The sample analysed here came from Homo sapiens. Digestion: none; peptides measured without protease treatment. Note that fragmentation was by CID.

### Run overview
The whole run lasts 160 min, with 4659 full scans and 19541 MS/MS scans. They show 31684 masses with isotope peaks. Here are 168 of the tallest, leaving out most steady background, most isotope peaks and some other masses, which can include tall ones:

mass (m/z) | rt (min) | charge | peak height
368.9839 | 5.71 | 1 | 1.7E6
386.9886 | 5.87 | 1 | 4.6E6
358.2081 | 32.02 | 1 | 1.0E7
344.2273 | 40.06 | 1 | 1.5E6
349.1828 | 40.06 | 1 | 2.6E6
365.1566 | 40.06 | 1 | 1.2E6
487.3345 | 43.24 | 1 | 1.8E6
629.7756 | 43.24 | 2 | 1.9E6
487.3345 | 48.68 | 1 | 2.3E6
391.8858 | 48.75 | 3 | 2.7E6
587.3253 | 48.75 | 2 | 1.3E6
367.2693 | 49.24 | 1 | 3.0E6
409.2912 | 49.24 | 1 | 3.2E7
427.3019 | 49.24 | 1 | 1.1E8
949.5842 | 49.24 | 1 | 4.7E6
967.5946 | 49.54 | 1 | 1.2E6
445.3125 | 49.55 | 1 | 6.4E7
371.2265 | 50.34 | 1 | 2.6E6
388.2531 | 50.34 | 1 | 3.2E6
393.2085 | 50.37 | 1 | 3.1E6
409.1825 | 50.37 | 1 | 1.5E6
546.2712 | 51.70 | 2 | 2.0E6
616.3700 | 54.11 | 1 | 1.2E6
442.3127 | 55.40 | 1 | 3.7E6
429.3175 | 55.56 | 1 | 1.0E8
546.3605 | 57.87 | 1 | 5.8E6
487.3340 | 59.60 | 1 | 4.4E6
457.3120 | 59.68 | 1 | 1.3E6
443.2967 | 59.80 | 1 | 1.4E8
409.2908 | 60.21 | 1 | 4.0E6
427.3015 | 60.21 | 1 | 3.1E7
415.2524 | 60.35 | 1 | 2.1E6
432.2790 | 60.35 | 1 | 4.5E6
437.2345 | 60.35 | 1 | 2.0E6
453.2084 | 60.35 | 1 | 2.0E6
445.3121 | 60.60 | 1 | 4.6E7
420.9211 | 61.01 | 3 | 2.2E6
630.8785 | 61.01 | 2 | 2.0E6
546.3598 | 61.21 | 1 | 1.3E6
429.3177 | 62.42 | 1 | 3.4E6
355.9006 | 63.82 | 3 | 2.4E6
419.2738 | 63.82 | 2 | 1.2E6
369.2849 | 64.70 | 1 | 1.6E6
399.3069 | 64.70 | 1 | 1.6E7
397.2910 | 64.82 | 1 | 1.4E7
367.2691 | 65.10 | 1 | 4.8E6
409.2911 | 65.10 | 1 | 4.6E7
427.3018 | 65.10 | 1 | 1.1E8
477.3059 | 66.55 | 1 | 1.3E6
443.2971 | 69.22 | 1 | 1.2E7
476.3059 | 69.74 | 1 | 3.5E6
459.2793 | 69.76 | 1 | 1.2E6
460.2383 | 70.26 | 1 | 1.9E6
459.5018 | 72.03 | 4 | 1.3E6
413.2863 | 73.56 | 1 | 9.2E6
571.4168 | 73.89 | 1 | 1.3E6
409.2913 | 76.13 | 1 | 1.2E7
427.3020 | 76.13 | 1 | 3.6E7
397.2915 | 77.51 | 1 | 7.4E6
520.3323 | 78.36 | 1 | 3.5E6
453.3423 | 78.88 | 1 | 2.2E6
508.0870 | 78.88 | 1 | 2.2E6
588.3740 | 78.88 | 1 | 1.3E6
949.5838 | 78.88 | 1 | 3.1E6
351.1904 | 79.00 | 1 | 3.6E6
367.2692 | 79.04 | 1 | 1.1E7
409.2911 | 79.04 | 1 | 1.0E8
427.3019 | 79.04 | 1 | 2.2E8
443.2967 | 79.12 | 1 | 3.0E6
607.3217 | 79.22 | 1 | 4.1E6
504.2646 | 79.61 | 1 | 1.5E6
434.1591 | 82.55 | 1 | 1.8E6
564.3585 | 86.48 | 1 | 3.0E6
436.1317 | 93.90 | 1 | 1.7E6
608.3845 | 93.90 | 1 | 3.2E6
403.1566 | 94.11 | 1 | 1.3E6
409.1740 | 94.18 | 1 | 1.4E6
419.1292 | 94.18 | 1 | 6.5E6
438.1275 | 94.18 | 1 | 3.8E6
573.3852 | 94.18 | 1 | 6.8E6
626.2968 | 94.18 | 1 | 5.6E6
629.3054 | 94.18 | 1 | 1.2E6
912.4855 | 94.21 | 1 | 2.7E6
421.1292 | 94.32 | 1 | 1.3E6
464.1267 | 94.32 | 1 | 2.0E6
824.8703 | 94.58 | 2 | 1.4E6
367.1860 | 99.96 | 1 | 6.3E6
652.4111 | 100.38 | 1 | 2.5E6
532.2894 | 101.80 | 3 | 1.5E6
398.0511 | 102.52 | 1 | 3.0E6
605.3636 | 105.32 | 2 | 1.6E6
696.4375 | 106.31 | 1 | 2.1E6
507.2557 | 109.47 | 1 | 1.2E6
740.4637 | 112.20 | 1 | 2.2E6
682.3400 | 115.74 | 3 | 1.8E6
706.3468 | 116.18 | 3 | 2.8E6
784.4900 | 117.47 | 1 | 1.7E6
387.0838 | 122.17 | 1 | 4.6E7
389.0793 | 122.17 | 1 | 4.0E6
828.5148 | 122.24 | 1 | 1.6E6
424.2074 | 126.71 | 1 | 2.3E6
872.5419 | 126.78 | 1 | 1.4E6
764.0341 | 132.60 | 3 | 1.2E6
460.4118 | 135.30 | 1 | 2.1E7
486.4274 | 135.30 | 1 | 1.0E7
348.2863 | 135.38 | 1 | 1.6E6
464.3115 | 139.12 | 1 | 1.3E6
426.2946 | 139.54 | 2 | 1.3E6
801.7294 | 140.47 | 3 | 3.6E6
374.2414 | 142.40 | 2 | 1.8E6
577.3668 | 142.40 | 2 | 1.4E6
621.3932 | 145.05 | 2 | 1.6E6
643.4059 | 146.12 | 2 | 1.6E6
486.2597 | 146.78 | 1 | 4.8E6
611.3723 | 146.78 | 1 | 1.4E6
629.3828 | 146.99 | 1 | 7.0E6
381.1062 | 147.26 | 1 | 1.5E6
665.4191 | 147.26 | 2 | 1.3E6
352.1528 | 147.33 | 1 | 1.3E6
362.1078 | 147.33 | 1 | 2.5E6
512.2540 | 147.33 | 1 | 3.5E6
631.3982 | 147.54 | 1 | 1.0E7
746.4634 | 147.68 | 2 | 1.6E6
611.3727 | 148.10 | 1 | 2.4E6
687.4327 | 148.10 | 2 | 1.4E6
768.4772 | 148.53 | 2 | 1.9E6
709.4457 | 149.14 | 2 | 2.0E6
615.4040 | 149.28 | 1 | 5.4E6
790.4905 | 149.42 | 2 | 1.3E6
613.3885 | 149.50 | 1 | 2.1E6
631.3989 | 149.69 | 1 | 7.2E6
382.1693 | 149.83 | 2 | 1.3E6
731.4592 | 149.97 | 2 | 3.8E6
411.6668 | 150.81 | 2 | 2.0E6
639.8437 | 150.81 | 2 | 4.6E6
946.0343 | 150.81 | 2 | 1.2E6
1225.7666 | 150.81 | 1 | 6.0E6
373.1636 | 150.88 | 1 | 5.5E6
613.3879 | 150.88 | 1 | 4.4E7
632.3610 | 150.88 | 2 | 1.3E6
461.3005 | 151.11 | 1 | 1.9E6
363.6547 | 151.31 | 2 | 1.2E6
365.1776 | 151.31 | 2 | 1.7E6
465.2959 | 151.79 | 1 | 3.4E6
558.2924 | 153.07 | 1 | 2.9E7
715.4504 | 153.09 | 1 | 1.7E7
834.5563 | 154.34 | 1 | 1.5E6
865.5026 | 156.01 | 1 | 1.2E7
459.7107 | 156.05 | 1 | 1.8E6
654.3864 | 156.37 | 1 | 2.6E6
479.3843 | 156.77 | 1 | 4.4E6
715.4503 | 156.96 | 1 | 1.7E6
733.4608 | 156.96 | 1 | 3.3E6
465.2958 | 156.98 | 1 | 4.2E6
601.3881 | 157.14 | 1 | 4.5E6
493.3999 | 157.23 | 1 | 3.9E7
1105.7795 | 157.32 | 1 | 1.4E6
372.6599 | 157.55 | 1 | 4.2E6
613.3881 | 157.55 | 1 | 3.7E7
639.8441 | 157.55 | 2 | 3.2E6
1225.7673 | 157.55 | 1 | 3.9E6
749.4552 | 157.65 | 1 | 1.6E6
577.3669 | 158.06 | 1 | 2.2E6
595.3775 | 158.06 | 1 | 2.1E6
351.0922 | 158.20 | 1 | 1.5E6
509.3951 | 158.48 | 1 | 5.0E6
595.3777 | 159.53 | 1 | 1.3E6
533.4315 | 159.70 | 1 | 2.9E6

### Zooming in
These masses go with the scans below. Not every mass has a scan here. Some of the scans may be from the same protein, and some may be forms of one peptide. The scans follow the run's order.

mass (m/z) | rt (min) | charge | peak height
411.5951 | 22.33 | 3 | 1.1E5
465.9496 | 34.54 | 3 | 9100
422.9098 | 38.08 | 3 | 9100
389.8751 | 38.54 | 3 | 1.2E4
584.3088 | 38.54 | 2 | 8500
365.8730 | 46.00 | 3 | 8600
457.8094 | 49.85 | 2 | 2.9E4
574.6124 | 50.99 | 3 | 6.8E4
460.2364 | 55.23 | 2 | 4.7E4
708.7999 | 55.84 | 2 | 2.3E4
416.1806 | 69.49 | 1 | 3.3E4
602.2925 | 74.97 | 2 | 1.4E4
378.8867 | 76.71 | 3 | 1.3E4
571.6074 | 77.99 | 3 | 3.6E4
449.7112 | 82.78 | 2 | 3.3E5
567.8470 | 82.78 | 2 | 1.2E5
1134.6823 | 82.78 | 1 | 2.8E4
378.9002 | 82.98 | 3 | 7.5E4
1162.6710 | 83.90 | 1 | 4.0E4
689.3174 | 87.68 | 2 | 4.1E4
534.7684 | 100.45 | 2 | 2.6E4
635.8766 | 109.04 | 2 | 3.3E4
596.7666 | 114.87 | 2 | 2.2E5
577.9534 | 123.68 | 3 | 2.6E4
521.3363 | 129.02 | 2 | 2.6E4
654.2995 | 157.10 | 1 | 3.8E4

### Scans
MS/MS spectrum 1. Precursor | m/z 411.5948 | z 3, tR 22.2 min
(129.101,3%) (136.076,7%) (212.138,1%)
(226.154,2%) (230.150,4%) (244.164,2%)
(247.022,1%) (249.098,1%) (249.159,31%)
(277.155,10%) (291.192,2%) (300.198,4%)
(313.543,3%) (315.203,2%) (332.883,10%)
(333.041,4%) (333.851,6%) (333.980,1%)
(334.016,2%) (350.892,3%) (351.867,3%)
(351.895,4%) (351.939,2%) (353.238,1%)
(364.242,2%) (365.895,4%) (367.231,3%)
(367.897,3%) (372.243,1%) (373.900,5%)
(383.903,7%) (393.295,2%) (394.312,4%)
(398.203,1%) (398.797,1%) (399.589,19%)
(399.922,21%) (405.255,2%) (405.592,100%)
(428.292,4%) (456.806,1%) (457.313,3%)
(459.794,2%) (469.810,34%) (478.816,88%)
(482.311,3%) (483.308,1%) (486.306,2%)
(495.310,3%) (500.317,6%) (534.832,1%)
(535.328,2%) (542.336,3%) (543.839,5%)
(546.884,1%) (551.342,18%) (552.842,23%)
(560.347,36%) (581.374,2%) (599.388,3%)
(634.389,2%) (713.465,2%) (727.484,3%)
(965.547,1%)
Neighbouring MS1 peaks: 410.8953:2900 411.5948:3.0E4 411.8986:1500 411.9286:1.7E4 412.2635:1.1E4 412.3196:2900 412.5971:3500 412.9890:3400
Assignment: LYTKKVGKAPK (secure, 99%)
Fragment ions: 244.164 y(2) +PK; 315.203 y(3) +A; 500.317 y(5) +GK; 599.388 y(6) +V; 300.198 y(6)++; 727.484 y(7) +K; 364.242 y(7)++; 428.292 y(8)++ +K; 478.816 y(9)++ +T; 560.347 y(10)++ +Y; 373.900 y(10)+++; 277.155 b(2) +LY; 634.389 b(5) +TKK; 367.231 b(6)++ +V; 459.794 b(8)++ +GK; 495.310 b(9)++ +A; 543.839 b(10)++ +P; 129.101 y(1)-H2O; 226.154 y(2)-H2O; 469.810 y(9)-H2O++; 551.342 y(10)-H2O++; 486.306 b(9)-H2O++; 534.832 b(10)-H2O++; 535.328 b(10)-NH3++; 249.159 a(2); 405.592 p-H2O+++; 212.138 int(TK-H2O); 230.150 int(TK); 457.313 int(TKKV); 136.076 immonium Y

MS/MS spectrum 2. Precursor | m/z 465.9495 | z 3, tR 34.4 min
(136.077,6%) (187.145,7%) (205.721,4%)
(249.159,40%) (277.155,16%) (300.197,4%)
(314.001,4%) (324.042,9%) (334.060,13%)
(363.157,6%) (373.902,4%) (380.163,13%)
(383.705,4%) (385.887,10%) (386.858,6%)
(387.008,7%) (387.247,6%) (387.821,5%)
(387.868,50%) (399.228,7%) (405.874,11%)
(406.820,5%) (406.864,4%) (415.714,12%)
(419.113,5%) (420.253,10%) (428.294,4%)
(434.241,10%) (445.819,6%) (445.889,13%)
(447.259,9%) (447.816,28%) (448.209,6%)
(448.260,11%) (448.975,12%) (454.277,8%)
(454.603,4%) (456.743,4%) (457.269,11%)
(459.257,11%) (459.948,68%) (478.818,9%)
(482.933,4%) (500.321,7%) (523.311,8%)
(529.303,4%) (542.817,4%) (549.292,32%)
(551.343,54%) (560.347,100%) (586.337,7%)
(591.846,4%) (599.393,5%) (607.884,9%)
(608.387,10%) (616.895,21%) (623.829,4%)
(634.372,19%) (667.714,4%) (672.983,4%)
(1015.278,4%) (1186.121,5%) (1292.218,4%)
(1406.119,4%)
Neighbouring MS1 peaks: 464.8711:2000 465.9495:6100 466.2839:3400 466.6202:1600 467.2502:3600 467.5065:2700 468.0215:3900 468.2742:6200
Against scan 1, the neutral mass is about 163.06 Da heavier. The peaks in common include scan 1's y(5), y(6), y(6)++, y(8)++, y(9)++, y(10)++ and y(10)+++.
Assignment: YLYTKKVGKAPK (secure, 99%)
Fragment ions: 500.321 y(5); 599.393 y(6) +V; 300.197 y(6)++; 428.294 y(8)++ +KK; 478.818 y(9)++ +T; 560.347 y(10)++ +Y; 373.902 y(10)+++; 616.895 y(11)++ +L; 277.155 b(2) +YL; 399.228 b(6)++; 551.343 y(10)-H2O++; 607.884 y(11)-H2O++; 608.387 y(11)-NH3++; 249.159 a(2); 459.948 p-H2O+++; 136.077 immonium Y

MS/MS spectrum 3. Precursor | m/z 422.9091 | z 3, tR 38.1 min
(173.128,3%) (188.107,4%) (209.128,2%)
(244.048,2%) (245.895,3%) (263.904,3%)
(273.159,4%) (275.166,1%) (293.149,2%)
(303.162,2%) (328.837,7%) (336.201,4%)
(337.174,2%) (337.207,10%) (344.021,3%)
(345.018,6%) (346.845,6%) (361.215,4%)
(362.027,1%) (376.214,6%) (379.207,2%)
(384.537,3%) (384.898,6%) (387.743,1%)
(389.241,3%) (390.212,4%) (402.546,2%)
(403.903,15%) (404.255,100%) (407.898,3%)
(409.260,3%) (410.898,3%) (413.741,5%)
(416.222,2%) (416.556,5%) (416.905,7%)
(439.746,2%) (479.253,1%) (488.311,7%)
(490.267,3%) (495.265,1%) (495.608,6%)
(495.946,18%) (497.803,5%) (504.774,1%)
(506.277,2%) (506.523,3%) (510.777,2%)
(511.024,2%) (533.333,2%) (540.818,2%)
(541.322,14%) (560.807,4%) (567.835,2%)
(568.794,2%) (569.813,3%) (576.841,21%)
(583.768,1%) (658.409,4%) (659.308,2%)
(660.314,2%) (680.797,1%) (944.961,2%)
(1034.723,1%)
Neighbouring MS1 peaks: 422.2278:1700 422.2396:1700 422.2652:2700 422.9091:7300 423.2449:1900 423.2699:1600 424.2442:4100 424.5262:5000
Assignment: GGASHAKGIVLEK (secure, 99%)
Fragment ions: 389.241 y(3) +LEK; 488.311 y(4) +V; 658.409 y(6) +GI; 497.803 y(9)++ +HAK; 541.322 y(10)++ +S; 361.215 y(10)+++; 576.841 y(11)++ +A; 384.898 y(11)+++; 403.903 y(12)+++ +G; 390.212 b(9)++; 439.746 b(10)++ +V; 560.807 b(12)++ +LE; 567.835 y(11)-H2O++; 416.905 p-H2O+++

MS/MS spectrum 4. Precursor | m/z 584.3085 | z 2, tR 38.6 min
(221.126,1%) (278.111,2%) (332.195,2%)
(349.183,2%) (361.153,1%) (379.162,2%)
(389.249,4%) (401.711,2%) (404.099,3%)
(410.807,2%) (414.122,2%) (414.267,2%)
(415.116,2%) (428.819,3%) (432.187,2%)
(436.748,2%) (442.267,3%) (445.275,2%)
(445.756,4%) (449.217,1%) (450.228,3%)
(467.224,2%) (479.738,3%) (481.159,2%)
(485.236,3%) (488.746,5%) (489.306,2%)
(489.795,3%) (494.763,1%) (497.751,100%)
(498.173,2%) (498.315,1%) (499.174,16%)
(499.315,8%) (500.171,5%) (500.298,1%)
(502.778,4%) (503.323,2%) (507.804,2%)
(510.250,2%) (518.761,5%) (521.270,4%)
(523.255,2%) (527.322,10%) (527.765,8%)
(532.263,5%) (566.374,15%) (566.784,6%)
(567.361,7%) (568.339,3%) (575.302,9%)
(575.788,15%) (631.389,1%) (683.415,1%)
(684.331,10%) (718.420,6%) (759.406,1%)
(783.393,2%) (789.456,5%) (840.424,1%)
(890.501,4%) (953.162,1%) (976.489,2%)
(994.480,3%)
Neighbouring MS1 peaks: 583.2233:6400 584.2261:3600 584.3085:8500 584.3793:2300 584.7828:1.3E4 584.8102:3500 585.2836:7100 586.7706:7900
Assignment: YNTASNKTRL (secure, 99%)
Fragment ions: 389.249 y(3) +TRL; 631.389 y(5) +NK; 718.420 y(6) +S; 789.456 y(7) +A; 890.501 y(8) +T; 445.756 y(8)++; 502.778 y(9)++ +N; 278.111 b(2) +YN; 379.162 b(3) +T; 518.761 b(9)++; 436.748 y(8)-H2O++; 361.153 b(3)-H2O; 432.187 b(4)-H2O; 510.250 b(9)-NH3++; 575.302 p-H2O++

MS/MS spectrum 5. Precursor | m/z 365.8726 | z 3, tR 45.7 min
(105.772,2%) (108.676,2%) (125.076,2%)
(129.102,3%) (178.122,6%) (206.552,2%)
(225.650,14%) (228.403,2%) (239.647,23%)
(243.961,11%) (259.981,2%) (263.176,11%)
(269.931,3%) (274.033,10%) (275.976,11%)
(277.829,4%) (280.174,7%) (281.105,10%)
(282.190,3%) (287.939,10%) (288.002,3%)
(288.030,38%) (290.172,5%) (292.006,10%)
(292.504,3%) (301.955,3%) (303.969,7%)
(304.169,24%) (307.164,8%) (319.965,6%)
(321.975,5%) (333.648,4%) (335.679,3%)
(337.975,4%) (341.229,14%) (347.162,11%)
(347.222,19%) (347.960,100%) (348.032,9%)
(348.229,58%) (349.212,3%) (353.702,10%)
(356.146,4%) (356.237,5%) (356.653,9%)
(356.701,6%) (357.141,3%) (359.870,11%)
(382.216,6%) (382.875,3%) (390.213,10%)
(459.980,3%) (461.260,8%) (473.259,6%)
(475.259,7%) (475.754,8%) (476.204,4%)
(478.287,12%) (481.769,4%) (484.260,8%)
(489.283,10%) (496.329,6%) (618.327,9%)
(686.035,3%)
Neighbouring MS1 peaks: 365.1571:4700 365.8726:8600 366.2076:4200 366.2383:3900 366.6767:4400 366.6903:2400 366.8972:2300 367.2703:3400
Assignment: RLAHEVGWK (secure, 99%)
Fragment ions: 390.213 y(3) +GWK; 489.283 y(4) +V; 618.327 y(5) +E; 341.229 b(3) +RLA; 478.287 b(4) +H; 239.647 b(4)++; 304.169 b(5)++ +E; 353.702 b(6)++ +V; 382.216 b(7)++ +G; 475.259 b(8)++ +W; 129.102 y(1)-H2O; 461.260 b(4)-NH3; 359.870 p-H2O+++

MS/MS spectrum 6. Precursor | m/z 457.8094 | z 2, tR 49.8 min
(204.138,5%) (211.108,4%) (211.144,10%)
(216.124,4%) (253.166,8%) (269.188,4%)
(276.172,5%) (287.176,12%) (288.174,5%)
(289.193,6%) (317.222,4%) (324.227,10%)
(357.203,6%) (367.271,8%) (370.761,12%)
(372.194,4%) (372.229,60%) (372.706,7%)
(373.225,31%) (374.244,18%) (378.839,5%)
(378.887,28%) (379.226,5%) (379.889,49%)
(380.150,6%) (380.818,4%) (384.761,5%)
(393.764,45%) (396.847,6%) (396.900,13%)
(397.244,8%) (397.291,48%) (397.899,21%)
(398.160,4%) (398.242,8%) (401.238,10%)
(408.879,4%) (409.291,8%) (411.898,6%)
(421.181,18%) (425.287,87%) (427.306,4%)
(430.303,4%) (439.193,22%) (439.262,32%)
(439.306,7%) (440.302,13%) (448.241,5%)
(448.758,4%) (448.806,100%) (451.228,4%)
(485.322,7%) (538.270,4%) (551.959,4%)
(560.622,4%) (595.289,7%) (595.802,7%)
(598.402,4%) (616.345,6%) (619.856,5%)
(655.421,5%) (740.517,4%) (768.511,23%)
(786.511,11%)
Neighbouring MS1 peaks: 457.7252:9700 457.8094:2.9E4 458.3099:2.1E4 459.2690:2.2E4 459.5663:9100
Assignment: KSRILLGK (favoured, 65%)
Fragment ions: 204.138 y(2) +GK; 317.222 y(3) +L; 430.303 y(4) +L; 786.511 y(7) +SRI; 393.764 y(7)++; 372.229 b(3) +KSR; 485.322 b(4) +I; 598.402 b(5) +L; 768.511 b(7) +LG; 384.761 b(7)++; 740.517 a(7); 448.806 p-H2O++

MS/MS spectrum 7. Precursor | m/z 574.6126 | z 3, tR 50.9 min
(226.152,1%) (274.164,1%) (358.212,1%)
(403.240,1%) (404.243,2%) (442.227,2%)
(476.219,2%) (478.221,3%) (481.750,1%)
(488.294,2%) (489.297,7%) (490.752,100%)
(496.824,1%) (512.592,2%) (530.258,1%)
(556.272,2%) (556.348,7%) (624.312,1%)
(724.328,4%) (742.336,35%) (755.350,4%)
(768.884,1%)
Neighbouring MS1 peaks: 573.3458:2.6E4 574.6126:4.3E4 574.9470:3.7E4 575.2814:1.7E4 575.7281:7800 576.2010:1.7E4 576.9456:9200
Assignment: ADGGKTPDPKMNARTY (probable, 90%)
Fragment ions: 624.312 y(5); 755.350 y(6) +M; 442.227 y(7)++ +K; 490.752 y(8)++ +P; 512.592 y(14)+++; 530.258 b(6); 742.336 b(8) +PD; 481.750 y(8)-H2O++; 724.328 b(8)-H2O

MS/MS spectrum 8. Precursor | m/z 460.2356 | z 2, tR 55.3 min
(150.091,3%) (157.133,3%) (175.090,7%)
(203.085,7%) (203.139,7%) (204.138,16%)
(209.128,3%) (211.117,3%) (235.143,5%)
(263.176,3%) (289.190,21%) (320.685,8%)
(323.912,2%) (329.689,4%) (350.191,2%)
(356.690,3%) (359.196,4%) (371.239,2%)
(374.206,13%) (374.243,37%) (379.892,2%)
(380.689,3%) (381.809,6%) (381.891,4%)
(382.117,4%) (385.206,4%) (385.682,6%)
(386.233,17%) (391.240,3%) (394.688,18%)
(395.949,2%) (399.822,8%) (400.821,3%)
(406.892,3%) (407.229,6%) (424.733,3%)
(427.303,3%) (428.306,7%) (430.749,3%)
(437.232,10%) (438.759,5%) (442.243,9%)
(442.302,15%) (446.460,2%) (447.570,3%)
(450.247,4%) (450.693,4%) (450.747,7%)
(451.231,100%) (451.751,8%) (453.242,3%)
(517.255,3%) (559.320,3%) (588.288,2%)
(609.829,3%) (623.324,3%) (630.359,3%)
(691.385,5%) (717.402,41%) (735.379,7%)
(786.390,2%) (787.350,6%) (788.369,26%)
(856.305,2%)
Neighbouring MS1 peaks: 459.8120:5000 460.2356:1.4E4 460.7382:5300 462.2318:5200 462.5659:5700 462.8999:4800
Assignment: AMSARAEAI (secure, 99%)
Fragment ions: 203.139 y(2) +AI; 559.320 y(5) +RAE; 630.359 y(6) +A; 717.402 y(7) +S; 359.196 y(7)++; 203.085 b(2) +AM; 517.255 b(5) +SAR; 588.288 b(6) +A; 788.369 b(8) +EA; 394.688 b(8)++; 385.206 y(4)-H2O; 350.191 y(7)-H2O++; 385.682 b(8)-H2O++; 175.090 a(2); 451.231 p-H2O++

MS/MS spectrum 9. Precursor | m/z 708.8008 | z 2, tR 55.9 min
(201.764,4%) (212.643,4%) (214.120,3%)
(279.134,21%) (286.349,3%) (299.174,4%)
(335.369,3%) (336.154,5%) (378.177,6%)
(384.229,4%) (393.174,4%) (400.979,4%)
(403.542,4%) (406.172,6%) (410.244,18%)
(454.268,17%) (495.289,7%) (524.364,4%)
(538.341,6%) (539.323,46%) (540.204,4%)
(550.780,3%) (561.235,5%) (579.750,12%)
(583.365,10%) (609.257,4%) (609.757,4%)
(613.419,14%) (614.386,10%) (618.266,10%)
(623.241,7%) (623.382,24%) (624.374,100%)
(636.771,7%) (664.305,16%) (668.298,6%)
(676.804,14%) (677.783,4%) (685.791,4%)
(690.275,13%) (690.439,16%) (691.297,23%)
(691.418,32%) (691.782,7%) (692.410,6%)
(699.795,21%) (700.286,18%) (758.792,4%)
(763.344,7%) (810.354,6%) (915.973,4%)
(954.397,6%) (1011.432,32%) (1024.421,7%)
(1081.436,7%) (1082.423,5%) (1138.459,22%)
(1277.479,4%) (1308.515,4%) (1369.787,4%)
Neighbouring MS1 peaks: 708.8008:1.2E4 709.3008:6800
Assignment: SGNFGGSRNM(ox)GGPY (secure, 99%)
Fragment ions: 279.134 y(2) +PY; 336.154 y(3) +G; 393.174 y(4) +G; 540.204 y(5) +M(ox); 810.354 y(7) +RN; 954.397 y(9) +GS; 1011.432 y(10) +G; 579.750 y(11)++ +F; 636.771 y(12)++ +N; 406.172 b(4); 763.344 b(8); 1024.421 b(10) +NM(ox); 1081.436 b(11) +G; 1138.459 b(12) +G; 618.266 b(13)++ +P; 609.257 b(13)-H2O++; 609.757 b(13)-NH3++; 378.177 a(4); 676.804 p-CH4SO++; 699.795 p-H2O++; 700.286 p-NH3++

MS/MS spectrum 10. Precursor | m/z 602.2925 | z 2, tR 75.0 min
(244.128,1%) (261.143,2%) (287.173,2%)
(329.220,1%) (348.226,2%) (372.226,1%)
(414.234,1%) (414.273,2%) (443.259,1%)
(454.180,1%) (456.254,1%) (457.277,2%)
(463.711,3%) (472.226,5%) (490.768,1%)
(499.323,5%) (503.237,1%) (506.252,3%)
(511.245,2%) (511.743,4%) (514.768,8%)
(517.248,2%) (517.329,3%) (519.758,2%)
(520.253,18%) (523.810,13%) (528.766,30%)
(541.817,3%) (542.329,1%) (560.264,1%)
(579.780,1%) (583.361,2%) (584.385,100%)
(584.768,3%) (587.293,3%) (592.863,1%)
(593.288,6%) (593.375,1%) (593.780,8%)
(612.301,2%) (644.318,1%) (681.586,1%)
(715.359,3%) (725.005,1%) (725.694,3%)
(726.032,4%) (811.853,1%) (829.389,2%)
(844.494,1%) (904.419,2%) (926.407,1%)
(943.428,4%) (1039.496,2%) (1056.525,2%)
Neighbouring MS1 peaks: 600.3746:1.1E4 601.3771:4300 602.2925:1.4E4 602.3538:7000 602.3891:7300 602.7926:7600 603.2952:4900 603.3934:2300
Assignment: GLERMGANNLE (secure, 99%)
Fragment ions: 261.143 y(2) +LE; 560.264 y(5) +ANN; 904.419 y(8) +RMG; 517.248 y(9)++ +E; 456.254 b(4); 587.293 b(5) +M; 644.318 b(6) +G; 715.359 b(7) +A; 829.389 b(8) +N; 943.428 b(9) +N; 472.226 b(9)++; 1056.525 b(10) +L; 528.766 b(10)++; 926.407 b(9)-NH3; 463.711 b(9)-NH3++; 1039.496 b(10)-NH3; 519.758 b(10)-H2O++; 520.253 b(10)-NH3++; 593.288 p-H2O++; 593.780 p-NH3++

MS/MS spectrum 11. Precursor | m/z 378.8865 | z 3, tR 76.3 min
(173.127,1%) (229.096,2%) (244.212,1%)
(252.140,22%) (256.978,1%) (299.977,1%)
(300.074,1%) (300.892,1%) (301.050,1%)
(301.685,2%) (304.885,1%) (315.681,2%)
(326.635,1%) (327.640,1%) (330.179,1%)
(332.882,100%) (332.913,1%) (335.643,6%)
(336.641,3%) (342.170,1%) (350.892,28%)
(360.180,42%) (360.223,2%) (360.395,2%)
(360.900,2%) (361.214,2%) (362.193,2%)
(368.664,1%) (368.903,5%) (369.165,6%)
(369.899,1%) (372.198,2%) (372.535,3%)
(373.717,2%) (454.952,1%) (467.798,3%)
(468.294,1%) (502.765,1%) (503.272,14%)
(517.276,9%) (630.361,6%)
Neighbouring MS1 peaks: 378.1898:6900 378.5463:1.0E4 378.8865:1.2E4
Assignment: no peptide assigned

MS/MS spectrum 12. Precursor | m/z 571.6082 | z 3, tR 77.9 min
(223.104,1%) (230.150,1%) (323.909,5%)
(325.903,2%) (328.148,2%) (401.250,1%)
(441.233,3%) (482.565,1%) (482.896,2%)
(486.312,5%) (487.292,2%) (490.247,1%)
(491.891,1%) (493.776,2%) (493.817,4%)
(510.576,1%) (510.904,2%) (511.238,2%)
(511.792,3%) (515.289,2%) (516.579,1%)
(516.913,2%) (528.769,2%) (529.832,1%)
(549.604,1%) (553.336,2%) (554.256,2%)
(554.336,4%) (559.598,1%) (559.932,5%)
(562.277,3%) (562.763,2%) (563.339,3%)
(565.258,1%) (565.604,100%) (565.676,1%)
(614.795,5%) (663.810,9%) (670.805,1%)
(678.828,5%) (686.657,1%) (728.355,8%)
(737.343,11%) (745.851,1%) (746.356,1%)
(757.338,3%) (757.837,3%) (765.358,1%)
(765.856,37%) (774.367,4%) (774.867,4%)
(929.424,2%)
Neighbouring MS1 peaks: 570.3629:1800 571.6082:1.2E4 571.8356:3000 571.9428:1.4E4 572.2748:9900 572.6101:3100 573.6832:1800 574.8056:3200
Assignment: QEVQSSRSGRGGNFGF (probable, 90%)
Fragment ions: 223.104 y(2) +GF; 614.795 y(12)++; 678.828 y(13)++ +Q; 728.355 y(14)++ +V; 745.851 b(14)++; 774.367 b(15)++ +G; 737.343 y(7)-NH3; 562.277 y(11)-H2O++; 562.763 y(11)-NH3++; 554.256 b(5)-H2O; 663.810 b(13)-NH3++; 765.358 b(15)-H2O++; 765.856 b(15)-NH3++; 565.604 p-H2O+++; 746.356 b(14)++ isotope; 774.867 b(15)++ isotope

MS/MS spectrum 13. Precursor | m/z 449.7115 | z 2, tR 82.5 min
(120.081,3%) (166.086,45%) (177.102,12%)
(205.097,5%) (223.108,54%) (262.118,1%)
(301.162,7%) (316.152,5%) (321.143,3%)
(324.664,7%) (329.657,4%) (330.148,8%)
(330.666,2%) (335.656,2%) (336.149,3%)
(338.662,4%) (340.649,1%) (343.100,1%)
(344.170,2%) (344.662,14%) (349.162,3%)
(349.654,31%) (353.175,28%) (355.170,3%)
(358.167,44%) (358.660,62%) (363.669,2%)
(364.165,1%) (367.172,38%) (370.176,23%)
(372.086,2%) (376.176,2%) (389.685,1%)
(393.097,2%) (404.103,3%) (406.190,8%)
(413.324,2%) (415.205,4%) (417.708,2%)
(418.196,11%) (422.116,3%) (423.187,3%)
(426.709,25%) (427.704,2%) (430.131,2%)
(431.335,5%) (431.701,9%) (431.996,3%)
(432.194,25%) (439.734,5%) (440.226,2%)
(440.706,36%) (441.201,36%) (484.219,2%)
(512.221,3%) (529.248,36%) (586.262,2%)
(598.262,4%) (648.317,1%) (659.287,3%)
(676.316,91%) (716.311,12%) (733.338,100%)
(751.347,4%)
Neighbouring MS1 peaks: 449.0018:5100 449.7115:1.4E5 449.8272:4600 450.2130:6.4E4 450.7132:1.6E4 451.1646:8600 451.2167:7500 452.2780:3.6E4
Compared with scan 12, the neutral mass is about 814.39 Da lighter. Recurring here: that scan's y(2). Moved by the same mass, divided by the ion's charge: that scan's b(14)++ to 338.662 (b(7)++ here), b(15)++ to 367.172 (b(8)++ here).
Assignment: SGRGGNFGF (secure, 99%)
Fragment ions: 166.086 y(1) +F; 223.108 y(2) +G; 370.176 y(3) +F; 484.219 y(4) +N; 598.262 y(6) +GG; 301.162 b(3) +SGR; 415.205 b(5) +GG; 529.248 b(6) +N; 676.316 b(7) +F; 338.662 b(7)++; 733.338 b(8) +G; 367.172 b(8)++; 205.097 y(2)-H2O; 512.221 b(6)-NH3; 659.287 b(7)-NH3; 329.657 b(7)-H2O++; 330.148 b(7)-NH3++; 716.311 b(8)-NH3; 358.167 b(8)-H2O++; 358.660 b(8)-NH3++; 648.317 a(7); 440.706 p-H2O++; 441.201 p-NH3++; 262.118 int(NF); 120.081 immonium F

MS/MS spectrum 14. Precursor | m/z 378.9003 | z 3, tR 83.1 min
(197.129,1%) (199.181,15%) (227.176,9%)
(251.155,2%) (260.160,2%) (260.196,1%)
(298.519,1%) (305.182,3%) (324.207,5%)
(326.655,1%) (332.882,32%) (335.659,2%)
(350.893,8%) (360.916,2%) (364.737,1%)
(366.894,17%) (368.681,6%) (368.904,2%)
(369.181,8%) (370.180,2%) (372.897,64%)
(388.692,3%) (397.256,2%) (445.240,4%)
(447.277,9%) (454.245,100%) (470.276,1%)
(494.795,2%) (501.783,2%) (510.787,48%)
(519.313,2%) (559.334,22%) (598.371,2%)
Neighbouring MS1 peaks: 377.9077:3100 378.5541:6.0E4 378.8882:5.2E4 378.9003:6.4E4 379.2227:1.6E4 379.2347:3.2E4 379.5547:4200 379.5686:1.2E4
Assignment: QIFVKTLTGK (secure, 99%)
Fragment ions: 305.182 y(3) +TGK; 519.313 y(5) +TL; 260.160 y(5)++; 324.207 y(6)++ +K; 447.277 y(8)++ +FV; 298.519 y(8)+++; 494.795 b(9)++; 251.155 y(5)-H2O++; 364.737 y(7)-H2O++; 470.276 b(4)-H2O; 598.371 b(5)-H2O; 372.897 p-H2O+++

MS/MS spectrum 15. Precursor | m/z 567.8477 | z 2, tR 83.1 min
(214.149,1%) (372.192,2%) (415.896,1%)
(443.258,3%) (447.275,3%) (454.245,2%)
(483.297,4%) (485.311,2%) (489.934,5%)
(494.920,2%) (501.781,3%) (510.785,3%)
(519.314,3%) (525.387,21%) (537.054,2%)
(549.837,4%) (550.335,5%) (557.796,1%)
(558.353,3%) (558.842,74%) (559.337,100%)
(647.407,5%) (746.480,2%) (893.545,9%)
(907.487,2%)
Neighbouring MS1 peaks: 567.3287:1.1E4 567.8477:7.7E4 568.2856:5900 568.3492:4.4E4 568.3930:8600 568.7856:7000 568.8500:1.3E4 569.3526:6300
Assignment: QIFVKTLTGK (probable, 90%)
Fragment ions: 519.314 y(5); 647.407 y(6) +K; 746.480 y(7) +V; 893.545 y(8) +F; 447.275 y(8)++; 372.192 b(3)-NH3; 558.842 p-H2O++; 559.337 p-NH3++

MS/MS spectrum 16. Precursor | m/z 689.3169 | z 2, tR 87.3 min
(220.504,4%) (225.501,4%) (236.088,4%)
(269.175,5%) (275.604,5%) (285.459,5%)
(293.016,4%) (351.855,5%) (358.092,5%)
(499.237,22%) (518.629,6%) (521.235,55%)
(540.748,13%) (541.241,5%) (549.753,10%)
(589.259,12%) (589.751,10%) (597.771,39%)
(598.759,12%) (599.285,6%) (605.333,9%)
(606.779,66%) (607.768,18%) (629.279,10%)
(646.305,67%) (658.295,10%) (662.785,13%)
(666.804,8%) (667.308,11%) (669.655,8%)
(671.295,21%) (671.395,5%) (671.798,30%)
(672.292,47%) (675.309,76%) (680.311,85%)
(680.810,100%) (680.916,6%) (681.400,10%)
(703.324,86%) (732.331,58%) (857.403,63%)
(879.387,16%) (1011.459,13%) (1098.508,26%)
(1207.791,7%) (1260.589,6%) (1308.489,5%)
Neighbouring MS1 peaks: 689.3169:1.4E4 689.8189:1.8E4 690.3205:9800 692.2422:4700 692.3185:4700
Assignment: RGGGGNFGPGPGSNF (secure, 99%)
Fragment ions: 521.235 y(5); 675.309 y(7) +PG; 732.331 y(8) +G; 499.237 b(6); 646.305 b(7) +F; 703.324 b(8) +G; 857.403 b(10) +PG; 1098.508 b(13) +PGS; 549.753 b(13)++; 606.779 b(14)++ +N; 629.279 b(7)-NH3; 540.748 b(13)-H2O++; 541.241 b(13)-NH3++; 597.771 b(14)-H2O++; 680.311 p-H2O++; 680.810 p-NH3++

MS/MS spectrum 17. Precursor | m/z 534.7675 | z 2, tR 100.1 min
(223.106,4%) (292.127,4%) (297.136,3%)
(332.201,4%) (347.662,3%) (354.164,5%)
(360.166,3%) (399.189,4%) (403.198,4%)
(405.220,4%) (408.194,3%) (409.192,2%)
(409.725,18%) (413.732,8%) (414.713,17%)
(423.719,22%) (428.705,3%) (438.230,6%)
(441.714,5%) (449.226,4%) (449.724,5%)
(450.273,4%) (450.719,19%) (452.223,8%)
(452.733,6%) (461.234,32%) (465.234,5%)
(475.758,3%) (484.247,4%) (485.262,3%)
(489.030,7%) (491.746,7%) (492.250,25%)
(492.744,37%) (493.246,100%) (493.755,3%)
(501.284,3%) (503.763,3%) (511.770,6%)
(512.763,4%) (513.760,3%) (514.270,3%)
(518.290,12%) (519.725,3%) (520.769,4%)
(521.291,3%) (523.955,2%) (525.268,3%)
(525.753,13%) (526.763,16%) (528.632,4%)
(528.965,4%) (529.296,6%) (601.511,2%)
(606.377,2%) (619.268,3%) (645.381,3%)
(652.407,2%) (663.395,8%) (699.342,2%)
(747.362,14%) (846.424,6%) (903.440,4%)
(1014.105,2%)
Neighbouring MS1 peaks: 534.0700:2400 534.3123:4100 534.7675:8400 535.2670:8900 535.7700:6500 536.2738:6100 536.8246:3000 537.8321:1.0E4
Assignment: (pyro)-QMYGRKVGF (secure, 99%)
Fragment ions: 223.106 y(2) +GF; 450.273 y(4) +KV; 606.377 y(5) +R; 663.395 y(6) +G; 332.201 y(6)++; 413.732 y(7)++ +Y; 619.268 b(5); 747.362 b(6) +K; 846.424 b(7) +V; 423.719 b(7)++; 903.440 b(8) +G; 452.223 b(8)++; 405.220 y(7)-NH3++; 414.713 b(7)-H2O++

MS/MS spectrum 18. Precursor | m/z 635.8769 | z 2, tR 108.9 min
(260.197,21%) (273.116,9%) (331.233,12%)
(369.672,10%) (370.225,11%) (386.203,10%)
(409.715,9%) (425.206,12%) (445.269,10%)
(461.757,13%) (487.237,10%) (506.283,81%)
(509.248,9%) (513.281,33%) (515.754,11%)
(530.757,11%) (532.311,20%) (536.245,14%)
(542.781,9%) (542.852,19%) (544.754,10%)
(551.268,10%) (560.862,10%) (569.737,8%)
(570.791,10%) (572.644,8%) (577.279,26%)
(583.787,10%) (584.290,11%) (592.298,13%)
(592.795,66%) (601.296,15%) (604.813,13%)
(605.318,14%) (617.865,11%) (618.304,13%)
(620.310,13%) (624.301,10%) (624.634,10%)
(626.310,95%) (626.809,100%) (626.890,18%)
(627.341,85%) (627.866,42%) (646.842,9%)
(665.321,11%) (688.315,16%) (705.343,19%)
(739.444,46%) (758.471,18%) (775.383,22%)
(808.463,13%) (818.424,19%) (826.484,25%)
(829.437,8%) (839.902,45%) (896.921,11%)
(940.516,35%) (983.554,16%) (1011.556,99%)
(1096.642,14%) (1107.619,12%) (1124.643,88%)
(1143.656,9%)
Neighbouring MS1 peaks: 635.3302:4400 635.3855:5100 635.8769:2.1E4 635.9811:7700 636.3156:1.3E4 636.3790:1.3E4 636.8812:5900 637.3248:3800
Assignment: RINEILSNALK (secure, 99%)
Fragment ions: 260.197 y(2) +LK; 331.233 y(3) +A; 445.269 y(4) +N; 532.311 y(5) +S; 758.471 y(7) +IL; 513.281 b(4); 739.444 b(6) +IL; 370.225 b(6)++; 826.484 b(7) +S; 940.516 b(8) +N; 1011.556 b(9) +A; 506.283 b(9)++; 1124.643 b(10) +L; 983.554 y(9)-H2O; 1096.642 y(10)-H2O; 808.463 b(7)-H2O; 461.757 b(8)-H2O++; 1107.619 b(10)-NH3; 273.116 int(SNA); 386.203 int(LSNA)

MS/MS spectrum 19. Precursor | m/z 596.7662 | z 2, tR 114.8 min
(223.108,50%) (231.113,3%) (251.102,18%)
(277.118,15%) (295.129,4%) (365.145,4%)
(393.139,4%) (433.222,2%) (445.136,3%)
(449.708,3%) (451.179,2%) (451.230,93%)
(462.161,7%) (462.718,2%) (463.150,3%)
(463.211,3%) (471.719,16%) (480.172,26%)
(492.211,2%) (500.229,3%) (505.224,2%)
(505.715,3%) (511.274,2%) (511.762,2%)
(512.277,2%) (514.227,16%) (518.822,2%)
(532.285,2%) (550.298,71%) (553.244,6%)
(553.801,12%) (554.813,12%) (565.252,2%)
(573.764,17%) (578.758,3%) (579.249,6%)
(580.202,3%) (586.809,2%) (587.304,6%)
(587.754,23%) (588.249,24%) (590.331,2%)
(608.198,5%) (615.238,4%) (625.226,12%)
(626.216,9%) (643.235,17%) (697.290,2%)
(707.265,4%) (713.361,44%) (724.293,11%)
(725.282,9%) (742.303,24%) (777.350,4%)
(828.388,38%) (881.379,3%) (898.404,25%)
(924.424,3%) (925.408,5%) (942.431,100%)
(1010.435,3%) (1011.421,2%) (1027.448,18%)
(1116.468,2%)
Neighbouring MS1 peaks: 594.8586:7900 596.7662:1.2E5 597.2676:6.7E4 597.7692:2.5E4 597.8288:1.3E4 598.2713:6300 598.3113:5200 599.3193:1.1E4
Assignment: SYNDYVREF (secure, 99%)
Fragment ions: 295.129 y(2) +EF; 451.230 y(3) +R; 550.298 y(4) +V; 713.361 y(5) +Y; 828.388 y(6) +D; 942.431 y(7) +N; 471.719 y(7)++; 251.102 b(2) +SY; 365.145 b(3) +N; 480.172 b(4) +D; 643.235 b(5) +Y; 742.303 b(6) +V; 898.404 b(7) +R; 449.708 b(7)++; 1027.448 b(8) +E; 514.227 b(8)++; 277.118 y(2)-H2O; 433.222 y(3)-H2O; 532.285 y(4)-H2O; 924.424 y(7)-H2O; 925.408 y(7)-NH3; 462.718 y(7)-H2O++; 463.211 y(7)-NH3++; 462.161 b(4)-H2O; 463.150 b(4)-NH3; 625.226 b(5)-H2O; 724.293 b(6)-H2O; 725.282 b(6)-NH3; 881.379 b(7)-NH3; 505.224 b(8)-H2O++; 505.715 b(8)-NH3++; 223.108 a(2); 615.238 a(5); 588.249 p-NH3++; 393.139 int(YND); 492.211 int(NDYV)

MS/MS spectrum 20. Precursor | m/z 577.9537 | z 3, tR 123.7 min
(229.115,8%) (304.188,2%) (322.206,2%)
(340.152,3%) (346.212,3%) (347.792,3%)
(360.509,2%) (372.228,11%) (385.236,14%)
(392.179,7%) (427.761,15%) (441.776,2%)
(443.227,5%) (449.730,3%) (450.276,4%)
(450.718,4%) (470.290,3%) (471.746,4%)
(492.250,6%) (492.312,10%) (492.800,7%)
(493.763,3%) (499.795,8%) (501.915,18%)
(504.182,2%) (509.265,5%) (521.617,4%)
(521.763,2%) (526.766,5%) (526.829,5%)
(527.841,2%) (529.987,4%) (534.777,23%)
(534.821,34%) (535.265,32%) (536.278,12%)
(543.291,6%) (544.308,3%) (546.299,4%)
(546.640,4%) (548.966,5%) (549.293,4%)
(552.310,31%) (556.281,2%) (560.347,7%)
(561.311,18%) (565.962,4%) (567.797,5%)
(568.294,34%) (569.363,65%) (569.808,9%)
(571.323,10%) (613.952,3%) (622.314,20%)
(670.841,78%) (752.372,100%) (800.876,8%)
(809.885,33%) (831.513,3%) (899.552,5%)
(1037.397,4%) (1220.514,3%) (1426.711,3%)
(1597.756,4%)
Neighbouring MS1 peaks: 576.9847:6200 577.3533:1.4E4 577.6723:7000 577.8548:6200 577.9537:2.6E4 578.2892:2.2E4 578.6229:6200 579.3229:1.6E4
Assignment: IDYPPEFHQRPGYL (probable, 90%)
Fragment ions: 509.265 y(8)++; 622.314 y(10)++ +PE; 670.841 y(11)++ +P; 752.372 y(12)++ +Y; 501.915 y(12)+++; 809.885 y(13)++ +D; 229.115 b(2) +ID; 392.179 b(3) +Y; 800.876 b(13)++

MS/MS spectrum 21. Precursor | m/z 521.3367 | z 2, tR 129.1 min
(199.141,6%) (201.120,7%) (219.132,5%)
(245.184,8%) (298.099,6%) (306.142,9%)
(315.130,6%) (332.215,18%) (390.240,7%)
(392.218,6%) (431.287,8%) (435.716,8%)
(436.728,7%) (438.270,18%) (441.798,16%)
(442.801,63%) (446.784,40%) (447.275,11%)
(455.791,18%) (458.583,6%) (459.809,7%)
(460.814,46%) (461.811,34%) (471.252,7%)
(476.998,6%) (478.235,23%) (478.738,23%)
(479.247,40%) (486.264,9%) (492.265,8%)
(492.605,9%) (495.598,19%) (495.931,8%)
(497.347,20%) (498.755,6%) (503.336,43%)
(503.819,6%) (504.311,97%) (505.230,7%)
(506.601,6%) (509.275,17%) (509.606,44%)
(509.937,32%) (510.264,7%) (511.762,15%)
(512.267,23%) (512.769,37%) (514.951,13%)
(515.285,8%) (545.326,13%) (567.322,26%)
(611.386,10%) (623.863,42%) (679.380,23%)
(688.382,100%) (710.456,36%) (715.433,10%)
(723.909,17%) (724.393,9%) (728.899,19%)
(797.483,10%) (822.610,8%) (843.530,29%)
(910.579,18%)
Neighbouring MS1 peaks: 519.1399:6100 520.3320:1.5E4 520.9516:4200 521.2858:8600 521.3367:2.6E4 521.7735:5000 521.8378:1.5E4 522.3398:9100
Assignment: VVKVANVSLL (secure, 99%)
Fragment ions: 245.184 y(2) +LL; 332.215 y(3) +S; 431.287 y(4) +V; 545.326 y(5) +N; 715.433 y(7) +VA; 843.530 y(8) +K; 199.141 b(2) +VV; 497.347 b(5) +KVA; 611.386 b(6) +N; 710.456 b(7) +V; 797.483 b(8) +S; 910.579 b(9) +L; 455.791 b(9)++; 390.240 b(8)-H2O++; 446.784 b(9)-H2O++; 447.275 b(9)-NH3++

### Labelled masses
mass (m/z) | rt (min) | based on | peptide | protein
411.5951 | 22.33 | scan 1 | LYTKKVGKAPK | RPL34
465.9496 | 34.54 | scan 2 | YLYTKKVGKAPK | RPL34
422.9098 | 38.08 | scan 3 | GGASHAKGIVLEK | RPS23
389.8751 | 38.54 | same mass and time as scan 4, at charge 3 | YNTASNKTRL | RPL34
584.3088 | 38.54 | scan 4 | YNTASNKTRL | RPL34
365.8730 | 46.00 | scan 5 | RLAHEVGWK | RPL13A
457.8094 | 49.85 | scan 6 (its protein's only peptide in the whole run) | KSRILLGK (uncertain) | TAF1L (or a close relative), if the peptide is right (rests on one peptide)
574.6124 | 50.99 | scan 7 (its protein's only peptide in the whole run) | ADGGKTPDPKMNARTY | SF3B1 (rests on one peptide)
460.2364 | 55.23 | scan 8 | AMSARAEAI | RPL29
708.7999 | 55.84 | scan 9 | SGNFGGSRNM(ox)GGPY | HNRNPA2B1
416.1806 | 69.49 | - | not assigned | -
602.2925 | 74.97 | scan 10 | GLERMGANNLE | HNRNPM
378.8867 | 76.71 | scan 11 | not assigned | -
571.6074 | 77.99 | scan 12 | QEVQSSRSGRGGNFGF | HNRNPA2B1
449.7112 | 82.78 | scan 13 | SGRGGNFGF | HNRNPA2B1
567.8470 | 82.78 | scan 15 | QIFVKTLTGK | UBA52 (or a close relative)
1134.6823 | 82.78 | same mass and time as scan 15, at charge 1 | QIFVKTLTGK | UBA52 (or a close relative)
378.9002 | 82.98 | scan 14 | QIFVKTLTGK | UBA52 (or a close relative)
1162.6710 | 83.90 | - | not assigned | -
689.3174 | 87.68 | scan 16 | RGGGGNFGPGPGSNF | HNRNPA2B1
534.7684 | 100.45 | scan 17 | (pyro)-QMYGRKVGF | WBP11
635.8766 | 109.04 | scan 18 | RINEILSNALK | HNRNPM
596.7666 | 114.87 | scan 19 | SYNDYVREF | YTHDC1
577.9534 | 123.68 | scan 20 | IDYPPEFHQRPGYL | YTHDC1
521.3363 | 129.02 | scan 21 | VVKVANVSLL | RPS23
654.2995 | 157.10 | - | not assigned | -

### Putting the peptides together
- Scans 1, 2 and 4: 3 peptides of Large ribosomal subunit protein eL34 (RPL34, P49207). These scans cover residues 13-22 and 32-43 of its 117 residues.
- Scans 3 and 21: 2 peptides of Small ribosomal subunit protein uS12 (RPS23, P62266). These scans cover residues 42-54 and 122-131 of its 143 residues.
- Scans 9, 12, 13 and 16: 4 peptides of Heterogeneous nuclear ribonucleoproteins A2/B1 (HNRNPA2B1, P22626). These scans cover residues 194-209, 213-227 and 318-331 of its 353 residues.
- Scans 10 and 18: 2 peptides of Heterogeneous nuclear ribonucleoprotein M (HNRNPM, P52272). These scans cover residues 371-381 and 554-564 of its 730 residues.
- Scans 19 and 20: 2 peptides of YTH domain-containing protein 1 (YTHDC1, Q96MU7). These scans cover residues 551-564 and 588-596 of its 727 residues.